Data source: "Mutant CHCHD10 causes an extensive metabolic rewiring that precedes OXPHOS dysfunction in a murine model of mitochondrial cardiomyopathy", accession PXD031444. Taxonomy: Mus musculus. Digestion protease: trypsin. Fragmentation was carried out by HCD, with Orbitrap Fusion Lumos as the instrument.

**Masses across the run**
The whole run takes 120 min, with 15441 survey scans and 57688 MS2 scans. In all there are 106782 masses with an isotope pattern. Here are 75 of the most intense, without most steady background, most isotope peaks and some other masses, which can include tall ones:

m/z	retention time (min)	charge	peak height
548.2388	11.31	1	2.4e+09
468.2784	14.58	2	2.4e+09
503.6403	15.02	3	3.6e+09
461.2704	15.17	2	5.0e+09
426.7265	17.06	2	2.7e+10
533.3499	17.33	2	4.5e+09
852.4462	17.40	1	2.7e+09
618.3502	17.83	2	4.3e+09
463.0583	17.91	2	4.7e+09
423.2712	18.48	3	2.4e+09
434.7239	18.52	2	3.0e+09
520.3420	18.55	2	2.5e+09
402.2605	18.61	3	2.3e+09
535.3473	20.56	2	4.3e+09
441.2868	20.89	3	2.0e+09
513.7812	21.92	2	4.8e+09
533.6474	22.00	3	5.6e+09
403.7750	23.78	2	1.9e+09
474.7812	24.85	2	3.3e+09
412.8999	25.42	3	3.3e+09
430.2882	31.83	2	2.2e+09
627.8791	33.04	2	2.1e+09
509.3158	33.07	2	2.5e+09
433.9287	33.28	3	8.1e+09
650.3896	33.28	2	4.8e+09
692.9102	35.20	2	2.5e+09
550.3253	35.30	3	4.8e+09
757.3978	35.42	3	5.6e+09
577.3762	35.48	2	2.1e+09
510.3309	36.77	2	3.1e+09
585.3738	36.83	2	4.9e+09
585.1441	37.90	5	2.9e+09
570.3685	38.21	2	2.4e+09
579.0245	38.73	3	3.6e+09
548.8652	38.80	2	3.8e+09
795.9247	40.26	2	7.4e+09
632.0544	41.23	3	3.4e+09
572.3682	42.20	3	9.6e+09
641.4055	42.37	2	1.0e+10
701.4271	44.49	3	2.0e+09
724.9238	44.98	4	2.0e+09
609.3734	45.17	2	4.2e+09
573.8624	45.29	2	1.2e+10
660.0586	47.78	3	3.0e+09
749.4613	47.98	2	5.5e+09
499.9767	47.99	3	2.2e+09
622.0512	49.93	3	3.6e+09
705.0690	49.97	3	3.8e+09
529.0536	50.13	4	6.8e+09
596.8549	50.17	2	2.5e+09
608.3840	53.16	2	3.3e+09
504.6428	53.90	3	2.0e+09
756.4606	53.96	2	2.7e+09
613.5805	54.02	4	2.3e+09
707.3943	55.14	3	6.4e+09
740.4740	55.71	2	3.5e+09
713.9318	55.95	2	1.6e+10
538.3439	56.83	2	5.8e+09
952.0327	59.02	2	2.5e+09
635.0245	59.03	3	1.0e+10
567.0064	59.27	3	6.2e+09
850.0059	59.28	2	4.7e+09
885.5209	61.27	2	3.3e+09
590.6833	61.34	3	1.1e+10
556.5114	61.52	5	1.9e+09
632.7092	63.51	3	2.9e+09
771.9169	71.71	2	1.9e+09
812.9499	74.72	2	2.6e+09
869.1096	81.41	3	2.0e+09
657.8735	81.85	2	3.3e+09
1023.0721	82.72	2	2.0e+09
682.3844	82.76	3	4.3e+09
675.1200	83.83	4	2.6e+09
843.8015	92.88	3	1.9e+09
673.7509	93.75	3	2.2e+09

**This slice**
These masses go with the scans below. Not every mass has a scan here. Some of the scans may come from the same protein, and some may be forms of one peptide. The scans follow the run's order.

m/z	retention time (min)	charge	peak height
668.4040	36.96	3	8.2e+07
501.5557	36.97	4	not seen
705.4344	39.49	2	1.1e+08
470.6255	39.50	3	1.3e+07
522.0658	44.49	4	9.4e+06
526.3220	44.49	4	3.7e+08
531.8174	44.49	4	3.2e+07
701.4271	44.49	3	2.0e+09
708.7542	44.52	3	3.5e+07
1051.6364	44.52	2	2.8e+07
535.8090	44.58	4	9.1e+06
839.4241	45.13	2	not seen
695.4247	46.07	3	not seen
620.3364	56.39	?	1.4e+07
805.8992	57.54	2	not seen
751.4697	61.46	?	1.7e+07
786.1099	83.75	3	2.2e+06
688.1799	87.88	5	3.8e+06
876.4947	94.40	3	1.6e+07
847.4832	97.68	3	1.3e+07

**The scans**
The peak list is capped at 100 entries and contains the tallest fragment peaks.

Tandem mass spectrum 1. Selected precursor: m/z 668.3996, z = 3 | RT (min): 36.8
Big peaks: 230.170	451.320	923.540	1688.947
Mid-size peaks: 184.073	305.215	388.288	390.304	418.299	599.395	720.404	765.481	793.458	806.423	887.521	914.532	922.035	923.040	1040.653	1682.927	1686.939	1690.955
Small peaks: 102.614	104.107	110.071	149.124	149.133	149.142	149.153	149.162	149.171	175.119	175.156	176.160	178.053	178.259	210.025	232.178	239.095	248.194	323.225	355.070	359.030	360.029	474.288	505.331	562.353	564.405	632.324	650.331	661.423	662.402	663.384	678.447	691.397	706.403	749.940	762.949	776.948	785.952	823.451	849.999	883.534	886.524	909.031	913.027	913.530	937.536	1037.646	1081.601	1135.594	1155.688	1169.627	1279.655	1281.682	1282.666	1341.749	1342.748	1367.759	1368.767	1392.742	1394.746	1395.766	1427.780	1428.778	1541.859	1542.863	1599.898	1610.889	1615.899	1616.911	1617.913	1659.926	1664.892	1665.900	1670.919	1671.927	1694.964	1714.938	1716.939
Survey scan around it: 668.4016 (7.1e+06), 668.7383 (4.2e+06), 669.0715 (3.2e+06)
Peak identities: 451.320 is y1, 564.405 is y2, 678.447 is y3, 765.481 is y4, 599.395 is y5++, 749.940 is y8++, 793.458 is y9++, 418.299 is b1, 505.331 is b2, 562.353 is b3, 691.397 is b4, 806.423 is b5, 663.384 is b7++, 720.404 is b8++, 776.948 is b9++, 661.423 is y3-NH3, 390.304 is a1, 662.402 is prec-H2O+++, 305.215 is whole tag
Potential peptides:
#1 [+304.2071]-LSGEDK[+304.2071]SNIK[+304.2071]: 90%
From: Alpha globin 1 (Hba-a1, Q91VB8)

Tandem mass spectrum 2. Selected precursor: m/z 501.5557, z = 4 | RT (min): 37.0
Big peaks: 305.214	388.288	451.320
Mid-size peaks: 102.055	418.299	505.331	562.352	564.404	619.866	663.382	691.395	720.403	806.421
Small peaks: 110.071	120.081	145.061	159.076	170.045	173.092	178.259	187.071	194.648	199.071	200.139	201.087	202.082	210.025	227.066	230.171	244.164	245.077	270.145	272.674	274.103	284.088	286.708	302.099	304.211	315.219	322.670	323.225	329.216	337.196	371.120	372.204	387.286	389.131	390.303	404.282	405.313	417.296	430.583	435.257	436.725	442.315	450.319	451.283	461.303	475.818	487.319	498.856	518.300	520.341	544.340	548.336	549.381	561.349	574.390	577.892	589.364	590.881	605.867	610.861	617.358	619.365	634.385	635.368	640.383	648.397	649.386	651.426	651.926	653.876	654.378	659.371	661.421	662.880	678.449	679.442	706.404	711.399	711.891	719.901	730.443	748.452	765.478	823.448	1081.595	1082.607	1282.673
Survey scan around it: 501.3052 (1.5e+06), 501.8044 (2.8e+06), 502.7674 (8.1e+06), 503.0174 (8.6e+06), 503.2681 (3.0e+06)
Same neutral mass as scan 1, in a different charge state and at about the same time. Recurring here: scan 1's b4, b5, b7++, b8++, y1, y2, y3 and y4.
Peak identities: 451.320 is y1, 564.404 is y2, 678.449 is y3, 765.478 is y4, 418.299 is b1, 505.331 is b2, 562.352 is b3, 691.395 is b4, 806.421 is b5, 619.866 is b6++, 663.382 is b7++, 720.403 is b8++, 661.421 is y3-NH3, 748.452 is y4-NH3, 590.881 is y5-NH3++, 648.397 is y6-NH3++, 487.319 is b2-H2O, 544.340 is b3-H2O, 610.861 is b6-H2O++, 654.378 is b7-H2O++, 711.399 is b8-H2O++, 711.891 is b8-NH3++, 390.303 is a1, 145.061 is internal SG, 159.076 is internal GE-CO, 187.071 is internal GE, 202.082 is internal SN, 227.066 is internal ED-H2O, 245.077 is internal ED, 274.103 is internal SGE, 284.088 is internal GED-H2O, 302.099 is internal GED, 389.131 is internal SGED, 520.341 is internal K[+304.2071]S, 548.336 is internal DK[+304.2071], 617.358 is internal DK[+304.2071]S-H2O, 634.385 is internal K[+304.2071]SN, 635.368 is internal DK[+304.2071]S, 102.055 is E immonium, 305.214 is whole tag
Potential peptides:
#1 [+304.2071]-LSGEDK[+304.2071]SNIK[+304.2071]: 99%
From: Alpha globin 1 (Hba-a1, Q91VB8)

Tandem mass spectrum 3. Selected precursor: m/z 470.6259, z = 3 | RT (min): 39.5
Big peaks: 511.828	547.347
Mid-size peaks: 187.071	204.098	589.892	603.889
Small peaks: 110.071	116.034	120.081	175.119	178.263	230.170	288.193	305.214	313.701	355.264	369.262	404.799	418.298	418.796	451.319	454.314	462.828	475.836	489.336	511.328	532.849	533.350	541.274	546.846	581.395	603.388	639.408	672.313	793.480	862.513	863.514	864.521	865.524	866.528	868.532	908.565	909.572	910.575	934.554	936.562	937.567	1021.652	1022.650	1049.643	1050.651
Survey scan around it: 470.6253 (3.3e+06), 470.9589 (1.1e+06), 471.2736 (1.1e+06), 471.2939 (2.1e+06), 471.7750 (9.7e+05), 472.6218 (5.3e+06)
Peak identities: 204.098 is y2, 369.262 is b1++, 418.796 is b2++, 454.314 is b3++, 1022.650 is b4, 511.828 is b4++, 547.347 is b5++, 603.889 is b6++, 639.408 is b7++, 116.034 is y1-NH3, 187.071 is y2-NH3, 305.214 is whole tag
Potential peptides:
#1 [+304.2071]-K[+304.2071]VADALAN: 99%
From: Alpha globin 1 (Hba-a1, Q91VB8)

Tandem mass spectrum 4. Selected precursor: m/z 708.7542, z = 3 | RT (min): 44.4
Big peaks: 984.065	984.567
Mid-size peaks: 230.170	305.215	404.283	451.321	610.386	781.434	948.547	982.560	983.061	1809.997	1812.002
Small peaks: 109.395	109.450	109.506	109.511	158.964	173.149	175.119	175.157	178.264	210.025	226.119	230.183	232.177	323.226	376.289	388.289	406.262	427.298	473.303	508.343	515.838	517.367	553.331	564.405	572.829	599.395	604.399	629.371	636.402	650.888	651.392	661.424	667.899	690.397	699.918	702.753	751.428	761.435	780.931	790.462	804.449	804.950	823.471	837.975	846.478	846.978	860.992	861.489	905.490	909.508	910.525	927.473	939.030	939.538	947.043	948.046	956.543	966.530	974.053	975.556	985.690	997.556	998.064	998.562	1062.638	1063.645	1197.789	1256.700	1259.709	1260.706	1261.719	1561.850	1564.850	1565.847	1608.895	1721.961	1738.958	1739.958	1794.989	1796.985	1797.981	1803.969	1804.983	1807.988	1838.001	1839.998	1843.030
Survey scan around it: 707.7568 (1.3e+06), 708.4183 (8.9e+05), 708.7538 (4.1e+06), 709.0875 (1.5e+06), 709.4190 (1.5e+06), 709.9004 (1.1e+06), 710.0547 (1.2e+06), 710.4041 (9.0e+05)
Peak identities: 451.321 is y1, 564.405 is y2, 1197.789 is y5, 599.395 is y5++, 667.899 is y6++, 804.449 is y9++, 860.992 is y10++, 404.283 is b1, 517.367 is b2, 604.399 is b3, 661.424 is b4, 790.462 is b5, 927.473 is b6, 780.931 is b9++, 376.289 is a1, 702.753 is prec-H2O+++, 305.215 is whole tag, 861.489 is y10++ isotope
Potential peptides:
#1 [+304.2071]-VLSGEDK[+304.2071]SNIK[+304.2071], carrying a sodium ion in place of a proton (+21.982 Da) at an undetermined site: 40%
#2 other: 60%
From: Alpha globin 1 (Hba-a1, Q91VB8), if the peptide is right

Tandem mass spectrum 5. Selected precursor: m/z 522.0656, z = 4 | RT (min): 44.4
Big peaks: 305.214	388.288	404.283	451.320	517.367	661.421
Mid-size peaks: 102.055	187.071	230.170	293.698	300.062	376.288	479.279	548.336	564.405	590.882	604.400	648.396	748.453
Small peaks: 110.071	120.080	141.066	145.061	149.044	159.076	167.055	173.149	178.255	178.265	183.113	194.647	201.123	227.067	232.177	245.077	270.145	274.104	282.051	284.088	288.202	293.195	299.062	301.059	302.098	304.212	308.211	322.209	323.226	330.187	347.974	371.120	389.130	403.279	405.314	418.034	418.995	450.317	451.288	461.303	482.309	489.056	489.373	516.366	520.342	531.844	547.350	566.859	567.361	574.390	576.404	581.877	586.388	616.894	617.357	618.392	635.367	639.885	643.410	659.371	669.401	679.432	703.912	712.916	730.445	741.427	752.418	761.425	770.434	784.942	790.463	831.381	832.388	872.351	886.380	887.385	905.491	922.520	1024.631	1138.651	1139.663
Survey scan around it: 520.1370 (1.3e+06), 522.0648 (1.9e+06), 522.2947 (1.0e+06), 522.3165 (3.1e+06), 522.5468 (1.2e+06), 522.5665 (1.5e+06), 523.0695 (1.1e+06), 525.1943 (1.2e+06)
Compared with scan 2, this peptide measures about 82.04 Da heavier. Shared peaks include scan 2's y1 and y2. Shifted by that mass, divided by the ion's charge: that scan's b8++ to 761.425 (b9++ here).
Peak identities: 451.320 is y1, 564.405 is y2, 748.453 is y4, 590.882 is y5++, 648.396 is y6++, 741.427 is y8++, 784.942 is y9++, 404.283 is b1, 517.367 is b2, 604.400 is b3, 661.421 is b4, 790.463 is b5, 905.491 is b6, 669.401 is b7++, 712.916 is b8++, 761.425 is b9++, 730.445 is y4-H2O, 581.877 is y5-H2O++, 639.885 is y6-NH3++, 586.388 is b3-H2O, 643.410 is b4-H2O, 703.912 is b8-H2O++, 752.418 is b9-H2O++, 376.288 is a1, 489.373 is a2, 576.404 is a3, 145.061 is internal SG, 159.076 is internal GE-CO, 183.113 is internal LS-H2O, 187.071 is internal GE, 201.123 is internal LS, 227.067 is internal ED-H2O, 245.077 is internal ED, 274.104 is internal SGE, 284.088 is internal GED-H2O, 302.098 is internal GED, 389.130 is internal SGED, 520.342 is internal K[+304.2071]S, 548.336 is internal DK[+304.2071], 617.357 is internal K[+304.2071]SN[-17.0265], 635.367 is internal DK[+304.2071]S, 102.055 is E immonium, 305.214 is whole tag
Potential peptides:
#1 [+304.2071]-VLSGEDK[+304.2071]SN[-17.0265]IK[+304.2071]: 70%
#2 other: 30%
From: Alpha globin 1 (Hba-a1, Q91VB8), if the peptide is right

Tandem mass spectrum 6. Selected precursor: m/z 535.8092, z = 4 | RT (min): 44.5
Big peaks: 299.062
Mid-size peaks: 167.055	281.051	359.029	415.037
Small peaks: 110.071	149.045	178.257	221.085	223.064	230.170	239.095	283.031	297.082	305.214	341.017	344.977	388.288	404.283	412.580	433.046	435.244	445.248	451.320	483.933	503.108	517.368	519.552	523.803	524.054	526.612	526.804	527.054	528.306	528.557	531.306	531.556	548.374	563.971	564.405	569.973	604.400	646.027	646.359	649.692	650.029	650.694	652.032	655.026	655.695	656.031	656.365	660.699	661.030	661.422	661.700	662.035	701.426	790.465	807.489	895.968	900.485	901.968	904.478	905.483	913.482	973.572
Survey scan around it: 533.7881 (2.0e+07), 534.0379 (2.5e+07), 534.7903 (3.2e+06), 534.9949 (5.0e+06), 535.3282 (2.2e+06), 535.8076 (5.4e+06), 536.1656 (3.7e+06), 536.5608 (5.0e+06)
Peak identities: no ion series assigned
Potential peptides: no confident match

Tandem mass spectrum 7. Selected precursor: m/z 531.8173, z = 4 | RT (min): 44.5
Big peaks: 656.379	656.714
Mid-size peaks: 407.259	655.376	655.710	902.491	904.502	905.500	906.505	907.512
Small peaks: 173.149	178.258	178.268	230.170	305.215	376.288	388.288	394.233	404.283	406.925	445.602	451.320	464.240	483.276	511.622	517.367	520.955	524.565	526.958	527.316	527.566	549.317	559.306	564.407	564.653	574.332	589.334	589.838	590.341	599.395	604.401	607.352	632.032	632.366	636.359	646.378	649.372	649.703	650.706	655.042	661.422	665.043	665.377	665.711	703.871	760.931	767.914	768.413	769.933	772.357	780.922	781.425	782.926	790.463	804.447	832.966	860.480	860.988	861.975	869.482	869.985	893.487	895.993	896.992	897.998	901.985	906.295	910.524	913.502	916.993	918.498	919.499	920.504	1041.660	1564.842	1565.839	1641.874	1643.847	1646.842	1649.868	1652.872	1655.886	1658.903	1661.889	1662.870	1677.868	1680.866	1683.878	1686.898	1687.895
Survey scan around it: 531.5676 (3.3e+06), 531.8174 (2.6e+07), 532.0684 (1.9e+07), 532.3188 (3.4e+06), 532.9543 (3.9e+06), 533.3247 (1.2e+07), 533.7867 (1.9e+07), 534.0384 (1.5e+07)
Peak identities: no ion series assigned
Potential peptides: no peptide assigned

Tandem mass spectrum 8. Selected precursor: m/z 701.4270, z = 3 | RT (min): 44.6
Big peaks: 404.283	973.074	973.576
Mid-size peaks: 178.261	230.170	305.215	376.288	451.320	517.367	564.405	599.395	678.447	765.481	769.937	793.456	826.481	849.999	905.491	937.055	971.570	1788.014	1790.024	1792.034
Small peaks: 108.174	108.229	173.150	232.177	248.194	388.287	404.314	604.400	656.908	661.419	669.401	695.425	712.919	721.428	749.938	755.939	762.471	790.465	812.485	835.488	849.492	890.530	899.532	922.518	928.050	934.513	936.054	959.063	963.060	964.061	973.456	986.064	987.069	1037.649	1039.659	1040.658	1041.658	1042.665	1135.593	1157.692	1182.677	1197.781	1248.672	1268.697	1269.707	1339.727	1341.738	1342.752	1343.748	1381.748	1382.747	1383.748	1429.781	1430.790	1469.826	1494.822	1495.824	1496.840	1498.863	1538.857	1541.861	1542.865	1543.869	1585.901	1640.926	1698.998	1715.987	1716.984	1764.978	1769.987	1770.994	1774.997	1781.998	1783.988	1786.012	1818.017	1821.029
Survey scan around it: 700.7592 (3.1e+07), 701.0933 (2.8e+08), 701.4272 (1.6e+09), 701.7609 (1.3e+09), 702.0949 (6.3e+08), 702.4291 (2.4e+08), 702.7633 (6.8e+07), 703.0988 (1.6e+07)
Compared with scan 2, this peptide measures about 99.07 Da heavier. Shared peaks include scan 2's y1, y2, y3 and y4. Moved by the same mass: that scan's b1 to 517.367 (b2 here), b2 to 604.400 (b3 here), b3 to 661.419 (b4 here), b4 to 790.465 (b5 here), b5 to 905.491 (b6 here).
Peak identities: 451.320 is y1, 564.405 is y2, 678.447 is y3, 765.481 is y4, 1197.781 is y5, 599.395 is y5++, 656.908 is y6++, 721.428 is y7++, 1498.863 is y8, 749.938 is y8++, 1585.901 is y9, 793.456 is y9++, 1698.998 is y10, 849.999 is y10++, 404.283 is b1, 517.367 is b2, 604.400 is b3, 661.419 is b4, 790.465 is b5, 905.491 is b6, 669.401 is b7++, 712.919 is b8++, 1538.857 is b9, 769.937 is b9++, 826.481 is b10++, 376.288 is a1, 762.471 is a5, 695.425 is prec-H2O+++, 305.215 is whole tag
Potential peptides:
#1 [+304.2071]-VLSGEDK[+304.2071]SNIK[+304.2071]: 99%
From: Alpha globin 1 (Hba-a1, Q91VB8)

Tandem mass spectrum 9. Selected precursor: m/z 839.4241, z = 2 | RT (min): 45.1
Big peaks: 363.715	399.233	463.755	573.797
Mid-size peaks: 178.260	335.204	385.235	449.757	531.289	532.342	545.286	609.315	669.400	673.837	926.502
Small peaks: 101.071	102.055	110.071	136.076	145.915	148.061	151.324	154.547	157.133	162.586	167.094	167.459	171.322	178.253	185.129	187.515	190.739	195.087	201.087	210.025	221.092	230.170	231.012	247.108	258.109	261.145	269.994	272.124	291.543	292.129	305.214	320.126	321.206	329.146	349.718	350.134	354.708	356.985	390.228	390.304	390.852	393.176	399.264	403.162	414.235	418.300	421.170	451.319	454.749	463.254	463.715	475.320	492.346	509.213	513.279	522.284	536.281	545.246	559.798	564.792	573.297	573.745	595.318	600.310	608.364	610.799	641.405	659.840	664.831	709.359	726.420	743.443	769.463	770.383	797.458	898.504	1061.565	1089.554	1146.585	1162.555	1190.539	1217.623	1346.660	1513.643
Peak identities: 148.061 is y1, 261.145 is y2, 418.300 is b1, 475.320 is b2, 532.342 is b3, 669.400 is b4, 726.420 is b5, 797.458 is b6, 926.502 is b7, 463.755 is b7++, 545.286 is b8++, 1146.585 is b9, 573.797 is b9++, 1217.623 is b10, 609.315 is b10++, 1346.660 is b11, 673.837 is b11++, 709.359 is b12++, 454.749 is b7-H2O++, 536.281 is b8-H2O++, 564.792 is b9-H2O++, 600.310 is b10-H2O++, 664.831 is b11-H2O++, 390.304 is a1, 641.405 is a4, 769.463 is a6, 898.504 is a7, 157.133 is internal AL-CO, 167.094 is internal GH-CO, 185.129 is internal AL, 195.087 is internal GH, 201.087 is internal AE, 221.092 is internal YG, 258.109 is internal GAE, 272.124 is internal AEA, 292.129 is internal YGA, 329.146 is internal GAEA, 350.134 is internal EYG, 421.170 is internal GAEY, 102.055 is E immonium, 110.071 is H immonium, 136.076 is Y immonium, 305.214 is whole tag
Potential peptides:
#1 [+304.2071]-IGGHGAEYGAEALE: 99%
From: Alpha globin 1 (Hba-a1, Q91VB8)

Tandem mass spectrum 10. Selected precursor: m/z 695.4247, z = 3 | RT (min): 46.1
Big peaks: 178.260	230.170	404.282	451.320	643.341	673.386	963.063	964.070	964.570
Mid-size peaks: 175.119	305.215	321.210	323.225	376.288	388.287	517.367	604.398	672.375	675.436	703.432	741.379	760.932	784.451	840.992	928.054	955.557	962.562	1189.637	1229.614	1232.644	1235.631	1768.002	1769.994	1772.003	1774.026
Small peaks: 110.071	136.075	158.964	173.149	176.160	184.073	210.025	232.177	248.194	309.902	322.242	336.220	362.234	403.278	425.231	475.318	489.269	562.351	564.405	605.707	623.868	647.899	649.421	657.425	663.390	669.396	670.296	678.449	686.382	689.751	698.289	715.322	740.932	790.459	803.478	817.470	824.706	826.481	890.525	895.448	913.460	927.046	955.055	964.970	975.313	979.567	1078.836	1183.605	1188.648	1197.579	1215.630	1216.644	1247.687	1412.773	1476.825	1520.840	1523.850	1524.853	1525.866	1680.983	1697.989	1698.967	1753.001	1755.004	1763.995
Relative to scan 8, the neutral mass is about 18.01 Da lighter. Recurring here: scan 8's b1, b2, b3, b5, b7++, y1, y2 and y3. Shifted by that mass, divided by the ion's charge: scan 8's b9 to 1520.840, b9++ to 760.932, b10++ to 817.470, y6++ to 647.899, y8++ to 740.932.
Peak identities: 451.320 is y1, 564.405 is y2, 678.449 is y3, 647.899 is y6++, 740.932 is y8++, 784.451 is y9++, 1680.983 is y10, 840.992 is y10++, 404.282 is b1, 517.367 is b2, 604.398 is b3, 790.459 is b5, 669.396 is b7++, 1520.840 is b9, 760.932 is b9++, 817.470 is b10++, 376.288 is a1, 689.751 is prec-NH3+++, 305.215 is whole tag
Potential peptides:
#1 [+304.2071]-VLSGEDK[+304.2071]S[-18.0106]NIK[+304.2071]: 65%
#2 [+304.2071]-VLSGED[-18.0106]K[+304.2071]SNIK[+304.2071]: 25%
From: Alpha globin 1 (Hba-a1, Q91VB8)

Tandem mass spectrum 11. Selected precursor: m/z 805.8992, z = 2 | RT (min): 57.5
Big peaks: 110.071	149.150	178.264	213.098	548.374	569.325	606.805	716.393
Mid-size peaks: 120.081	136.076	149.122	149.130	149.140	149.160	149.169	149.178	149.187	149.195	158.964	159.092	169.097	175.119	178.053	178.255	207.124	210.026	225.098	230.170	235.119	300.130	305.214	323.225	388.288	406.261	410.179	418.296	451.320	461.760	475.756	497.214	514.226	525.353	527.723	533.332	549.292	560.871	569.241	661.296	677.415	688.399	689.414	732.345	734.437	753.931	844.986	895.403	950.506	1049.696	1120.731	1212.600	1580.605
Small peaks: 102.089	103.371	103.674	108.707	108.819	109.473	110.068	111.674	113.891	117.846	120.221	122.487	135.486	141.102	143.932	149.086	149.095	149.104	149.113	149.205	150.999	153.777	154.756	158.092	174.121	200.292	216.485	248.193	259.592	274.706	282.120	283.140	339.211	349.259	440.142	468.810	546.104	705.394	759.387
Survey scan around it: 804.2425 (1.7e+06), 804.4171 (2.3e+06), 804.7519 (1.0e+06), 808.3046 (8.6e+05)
Peak identities: 213.098 is y2, 300.130 is y3, 514.226 is y5, 661.296 is y6, 895.403 is y8, 406.261 is b1, 569.325 is b2, 716.393 is b3, 950.506 is b5, 475.756 is b5++, 549.292 is b6++, 1212.600 is b7, 606.805 is b7++, 282.120 is y3-H2O, 688.399 is a3, 497.214 is internal PHFD, 110.071 is H immonium, 120.081 is F immonium, 136.076 is Y immonium, 305.214 is whole tag
Potential peptides:
#1 [+304.2071]-TYFPHFDVSHG: 99%
From: Alpha globin 1 (Hba-a1, Q91VB8)

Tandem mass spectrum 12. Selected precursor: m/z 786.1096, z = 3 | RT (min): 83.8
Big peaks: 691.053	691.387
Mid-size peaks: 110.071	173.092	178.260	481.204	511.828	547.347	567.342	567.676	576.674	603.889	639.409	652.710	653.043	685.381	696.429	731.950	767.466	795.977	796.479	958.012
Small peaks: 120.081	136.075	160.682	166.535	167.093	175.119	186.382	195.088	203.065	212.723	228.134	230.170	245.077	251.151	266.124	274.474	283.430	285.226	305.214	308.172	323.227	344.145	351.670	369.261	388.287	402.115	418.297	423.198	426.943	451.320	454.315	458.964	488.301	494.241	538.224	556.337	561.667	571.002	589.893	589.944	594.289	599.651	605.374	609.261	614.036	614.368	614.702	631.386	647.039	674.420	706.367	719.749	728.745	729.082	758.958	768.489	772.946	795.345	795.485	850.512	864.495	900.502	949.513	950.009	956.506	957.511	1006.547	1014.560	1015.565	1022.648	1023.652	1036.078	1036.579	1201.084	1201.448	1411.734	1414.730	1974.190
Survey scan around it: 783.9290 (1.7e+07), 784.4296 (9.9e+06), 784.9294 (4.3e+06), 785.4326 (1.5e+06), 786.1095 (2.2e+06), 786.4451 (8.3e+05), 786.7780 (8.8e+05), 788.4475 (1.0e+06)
Relative to scan 3, the neutral mass is about 946.45 Da heavier. Shared peaks include that scan's b1++, b3++, b4, b4++, b5++, b6++ and b7++.
Peak identities: 173.092 is y2, 369.261 is b1++, 454.315 is b3++, 1022.648 is b4, 511.828 is b4++, 547.347 is b5++, 603.889 is b6++, 639.409 is b7++, 696.429 is b8++, 731.950 is b9++, 767.466 is b10++, 795.977 is b11++, 1036.078 is b15++, 758.958 is b10-NH3++, 266.124 is internal AGH, 308.172 is internal GHL, 344.145 is internal LDD, 423.198 is internal GHLD, 481.204 is internal HLDD, 110.071 is H immonium, 305.214 is whole tag, 796.479 is b11++ isotope, 1023.652 is b4 isotope, 1036.579 is b15++ isotope
Potential peptides:
#1 [+304.2071]-K[+304.2071]VADALANAAGHLDDLPG: 99%
From: Alpha globin 1 (Hba-a1, Q91VB8)

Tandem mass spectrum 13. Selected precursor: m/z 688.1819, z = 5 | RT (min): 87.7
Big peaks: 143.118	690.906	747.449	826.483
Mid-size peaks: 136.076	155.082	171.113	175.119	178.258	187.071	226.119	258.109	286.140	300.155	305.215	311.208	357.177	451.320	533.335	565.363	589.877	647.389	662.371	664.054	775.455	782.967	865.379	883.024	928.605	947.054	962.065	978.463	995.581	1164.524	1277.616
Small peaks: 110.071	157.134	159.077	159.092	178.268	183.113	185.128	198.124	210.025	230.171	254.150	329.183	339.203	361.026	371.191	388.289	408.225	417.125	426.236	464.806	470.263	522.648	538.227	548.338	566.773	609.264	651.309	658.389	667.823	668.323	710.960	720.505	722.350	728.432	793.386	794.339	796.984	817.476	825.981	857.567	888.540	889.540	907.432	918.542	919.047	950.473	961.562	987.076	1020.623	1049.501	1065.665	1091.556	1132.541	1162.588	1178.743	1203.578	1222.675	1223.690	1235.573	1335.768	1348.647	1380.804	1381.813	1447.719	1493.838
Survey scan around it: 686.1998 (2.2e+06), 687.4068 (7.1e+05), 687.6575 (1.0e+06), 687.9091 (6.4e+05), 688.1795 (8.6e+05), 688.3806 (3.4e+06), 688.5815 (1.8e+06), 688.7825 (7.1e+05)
Peak identities: 175.119 is y1, 720.505 is y3, 857.567 is y4, 928.605 is y5, 464.806 is y5++, 1065.665 is y6, 533.335 is y6++, 1178.743 is y7, 589.877 is y7++, 647.389 is y8++, 1380.804 is y9, 690.906 is y9++, 747.449 is y10++, 782.967 is y11++, 826.483 is y12++, 883.024 is y13++, 918.542 is y14++, 947.054 is y15++, 995.581 is y16++, 664.054 is y16+++, 1223.690 is y20++, 171.113 is b2, 286.140 is b3, 357.177 is b4, 470.263 is b5, 667.823 is b14++, 1447.719 is b15, 817.476 is y12-H2O++, 987.076 is y16-NH3++, 143.118 is a2, 329.183 is a4, 155.082 is internal PG, 157.134 is internal AL-CO, 159.077 is internal SA, 185.128 is internal AL, 187.071 is internal AD, 226.119 is internal PGA, 258.109 is internal ADA, 300.155 is internal DAL, 339.203 is internal LPGA, 371.191 is internal ADAL, 426.236 is internal PGALS, 110.071 is H immonium, 305.215 is whole tag, 668.323 is b14++ isotope, 919.047 is y14++ isotope, 1381.813 is y9 isotope
Potential peptides:
#1 VADALANAAGHLDDLPGALSALSDLHAHK[+304.2071]LR: 99%
From: Alpha globin 1 (Hba-a1, Q91VB8)

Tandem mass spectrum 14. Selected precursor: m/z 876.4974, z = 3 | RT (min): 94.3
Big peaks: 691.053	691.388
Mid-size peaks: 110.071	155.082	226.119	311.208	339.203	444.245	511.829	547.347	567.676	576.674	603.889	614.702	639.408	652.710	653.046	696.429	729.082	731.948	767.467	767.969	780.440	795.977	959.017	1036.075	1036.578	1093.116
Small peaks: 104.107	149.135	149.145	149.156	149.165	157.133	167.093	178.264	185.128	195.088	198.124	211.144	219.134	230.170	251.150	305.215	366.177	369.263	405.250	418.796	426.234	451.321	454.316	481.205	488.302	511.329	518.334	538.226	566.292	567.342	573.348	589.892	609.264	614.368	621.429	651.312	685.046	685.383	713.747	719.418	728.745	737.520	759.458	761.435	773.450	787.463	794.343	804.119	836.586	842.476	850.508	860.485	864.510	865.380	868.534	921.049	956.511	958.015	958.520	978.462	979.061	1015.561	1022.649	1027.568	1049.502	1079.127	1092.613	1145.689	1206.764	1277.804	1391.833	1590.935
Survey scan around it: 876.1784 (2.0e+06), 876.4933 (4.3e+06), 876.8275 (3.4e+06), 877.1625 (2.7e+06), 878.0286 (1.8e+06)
Against scan 12, the neutral mass is about 271.16 Da heavier. The peaks in common include that scan's b5++, b6++, b7++, b8++, b9++, b10++, b11++ and b15++. Moved by the same mass: scan 12's y2 to 444.245 (y5 here).
Peak identities: 219.134 is y2, 444.245 is y5, 737.520 is b1, 369.263 is b1++, 836.586 is b2, 418.796 is b2++, 454.316 is b3++, 1022.649 is b4, 511.829 is b4++, 547.347 is b5++, 1206.764 is b6, 603.889 is b6++, 1277.804 is b7, 639.408 is b7++, 696.429 is b8++, 731.948 is b9++, 767.467 is b10++, 1590.935 is b11, 795.977 is b11++, 864.510 is b12++, 921.049 is b13++, 1036.075 is b15++, 1092.613 is b16++, 426.234 is y5-H2O, 787.463 is b11-NH3++, 1027.568 is b15-NH3++, 226.119 is internal PGA, 339.203 is internal LPGA, 366.177 is internal HLD, 481.205 is internal HLDD, 110.071 is H immonium, 305.215 is whole tag, 767.969 is b10++ isotope, 1036.578 is b15++ isotope, 1093.116 is b16++ isotope
Potential peptides:
#1 [+304.2071]-K[+304.2071]VADALANAAGHLDDLPGALS: 99%
From: Alpha globin 1 (Hba-a1, Q91VB8)

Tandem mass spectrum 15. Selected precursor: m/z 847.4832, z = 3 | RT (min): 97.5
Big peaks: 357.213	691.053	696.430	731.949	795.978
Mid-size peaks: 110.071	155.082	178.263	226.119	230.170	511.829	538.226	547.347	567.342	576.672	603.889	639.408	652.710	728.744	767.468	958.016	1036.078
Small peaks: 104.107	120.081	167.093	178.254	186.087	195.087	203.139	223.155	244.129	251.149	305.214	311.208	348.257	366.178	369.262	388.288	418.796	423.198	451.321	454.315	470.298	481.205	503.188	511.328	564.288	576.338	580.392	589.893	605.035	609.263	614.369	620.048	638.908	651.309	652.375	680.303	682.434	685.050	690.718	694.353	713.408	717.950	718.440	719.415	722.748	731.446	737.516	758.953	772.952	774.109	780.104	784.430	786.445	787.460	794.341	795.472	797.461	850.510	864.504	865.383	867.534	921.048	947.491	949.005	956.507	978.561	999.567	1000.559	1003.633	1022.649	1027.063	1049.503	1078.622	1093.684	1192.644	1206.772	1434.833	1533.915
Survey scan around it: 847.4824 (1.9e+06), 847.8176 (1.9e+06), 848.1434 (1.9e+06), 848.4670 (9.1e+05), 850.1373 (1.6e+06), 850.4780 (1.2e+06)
Relative to scan 14, this peptide measures about 87.04 Da lighter. Shared peaks include that scan's b7++, b8++, b9++, b10++, b11++, b12++, b13++ and b15++.
Peak identities: 203.139 is y2, 357.213 is y4, 470.298 is y5, 737.516 is b1, 369.262 is b1++, 418.796 is b2++, 454.315 is b3++, 1022.649 is b4, 511.829 is b4++, 1093.684 is b5, 547.347 is b5++, 1206.772 is b6, 603.889 is b6++, 639.408 is b7++, 696.430 is b8++, 731.949 is b9++, 1533.915 is b10, 767.468 is b10++, 795.978 is b11++, 864.504 is b12++, 921.048 is b13++, 978.561 is b14++, 1036.078 is b15++, 758.953 is b10-NH3++, 787.460 is b11-NH3++, 1027.063 is b15-H2O++, 155.082 is internal PG, 167.093 is internal GH-CO, 186.087 is internal AN, 195.087 is internal GH, 223.155 is internal HL-CO, 226.119 is internal PGA, 251.149 is internal HL, 366.178 is internal HLD, 423.198 is internal GHLD, 481.205 is internal HLDD, 110.071 is H immonium, 305.214 is whole tag
Potential peptides:
#1 [+304.2071]-K[+304.2071]VADALANAAGHLDDLPGAL: 99%
From: Alpha globin 1 (Hba-a1, Q91VB8)

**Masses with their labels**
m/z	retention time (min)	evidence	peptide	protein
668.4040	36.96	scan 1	[+304.2071]-LSGEDK[+304.2071]SNIK[+304.2071]	Hba-a1
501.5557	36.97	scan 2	[+304.2071]-LSGEDK[+304.2071]SNIK[+304.2071]	Hba-a1
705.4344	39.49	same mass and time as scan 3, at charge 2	[+304.2071]-K[+304.2071]VADALAN	Hba-a1
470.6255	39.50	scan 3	[+304.2071]-K[+304.2071]VADALAN	Hba-a1
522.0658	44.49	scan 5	[+304.2071]-VLSGEDK[+304.2071]SN[-17.0265]IK[+304.2071] (uncertain)	Hba-a1, if the peptide is right
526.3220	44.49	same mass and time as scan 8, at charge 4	[+304.2071]-VLSGEDK[+304.2071]SNIK[+304.2071]	Hba-a1
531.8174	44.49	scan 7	unknown	-
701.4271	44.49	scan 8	[+304.2071]-VLSGEDK[+304.2071]SNIK[+304.2071]	Hba-a1
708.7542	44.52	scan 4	[+304.2071]-VLSGEDK[+304.2071]SNIK[+304.2071] with a sodium ion in place of a proton (+21.982 Da); the site is not settled (only a guess)	Hba-a1, if the peptide is right
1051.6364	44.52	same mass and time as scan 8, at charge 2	[+304.2071]-VLSGEDK[+304.2071]SNIK[+304.2071]	Hba-a1
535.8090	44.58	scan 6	unknown	-
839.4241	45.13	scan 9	[+304.2071]-IGGHGAEYGAEALE	Hba-a1
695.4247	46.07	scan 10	[+304.2071]-VLSGEDK[+304.2071]S[-18.0106]NIK[+304.2071] (site uncertain)	Hba-a1
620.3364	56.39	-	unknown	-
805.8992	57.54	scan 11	[+304.2071]-TYFPHFDVSHG	Hba-a1
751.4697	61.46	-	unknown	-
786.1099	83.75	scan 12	[+304.2071]-K[+304.2071]VADALANAAGHLDDLPG	Hba-a1
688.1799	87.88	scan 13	VADALANAAGHLDDLPGALSALSDLHAHK[+304.2071]LR	Hba-a1
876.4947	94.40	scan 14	[+304.2071]-K[+304.2071]VADALANAAGHLDDLPGALS	Hba-a1
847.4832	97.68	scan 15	[+304.2071]-K[+304.2071]VADALANAAGHLDDLPGAL	Hba-a1

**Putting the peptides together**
- Scans 1, 2, 3, 8, 9, 10, 11, 12, 13, 14 and 15: 9 peptides of Alpha globin 1 (Hba-a1, Q91VB8). These scans cover residues 2-12, 18-31, 42-52 and 62-93 of its 142 residues. Scans 4 and 5 may belong here too.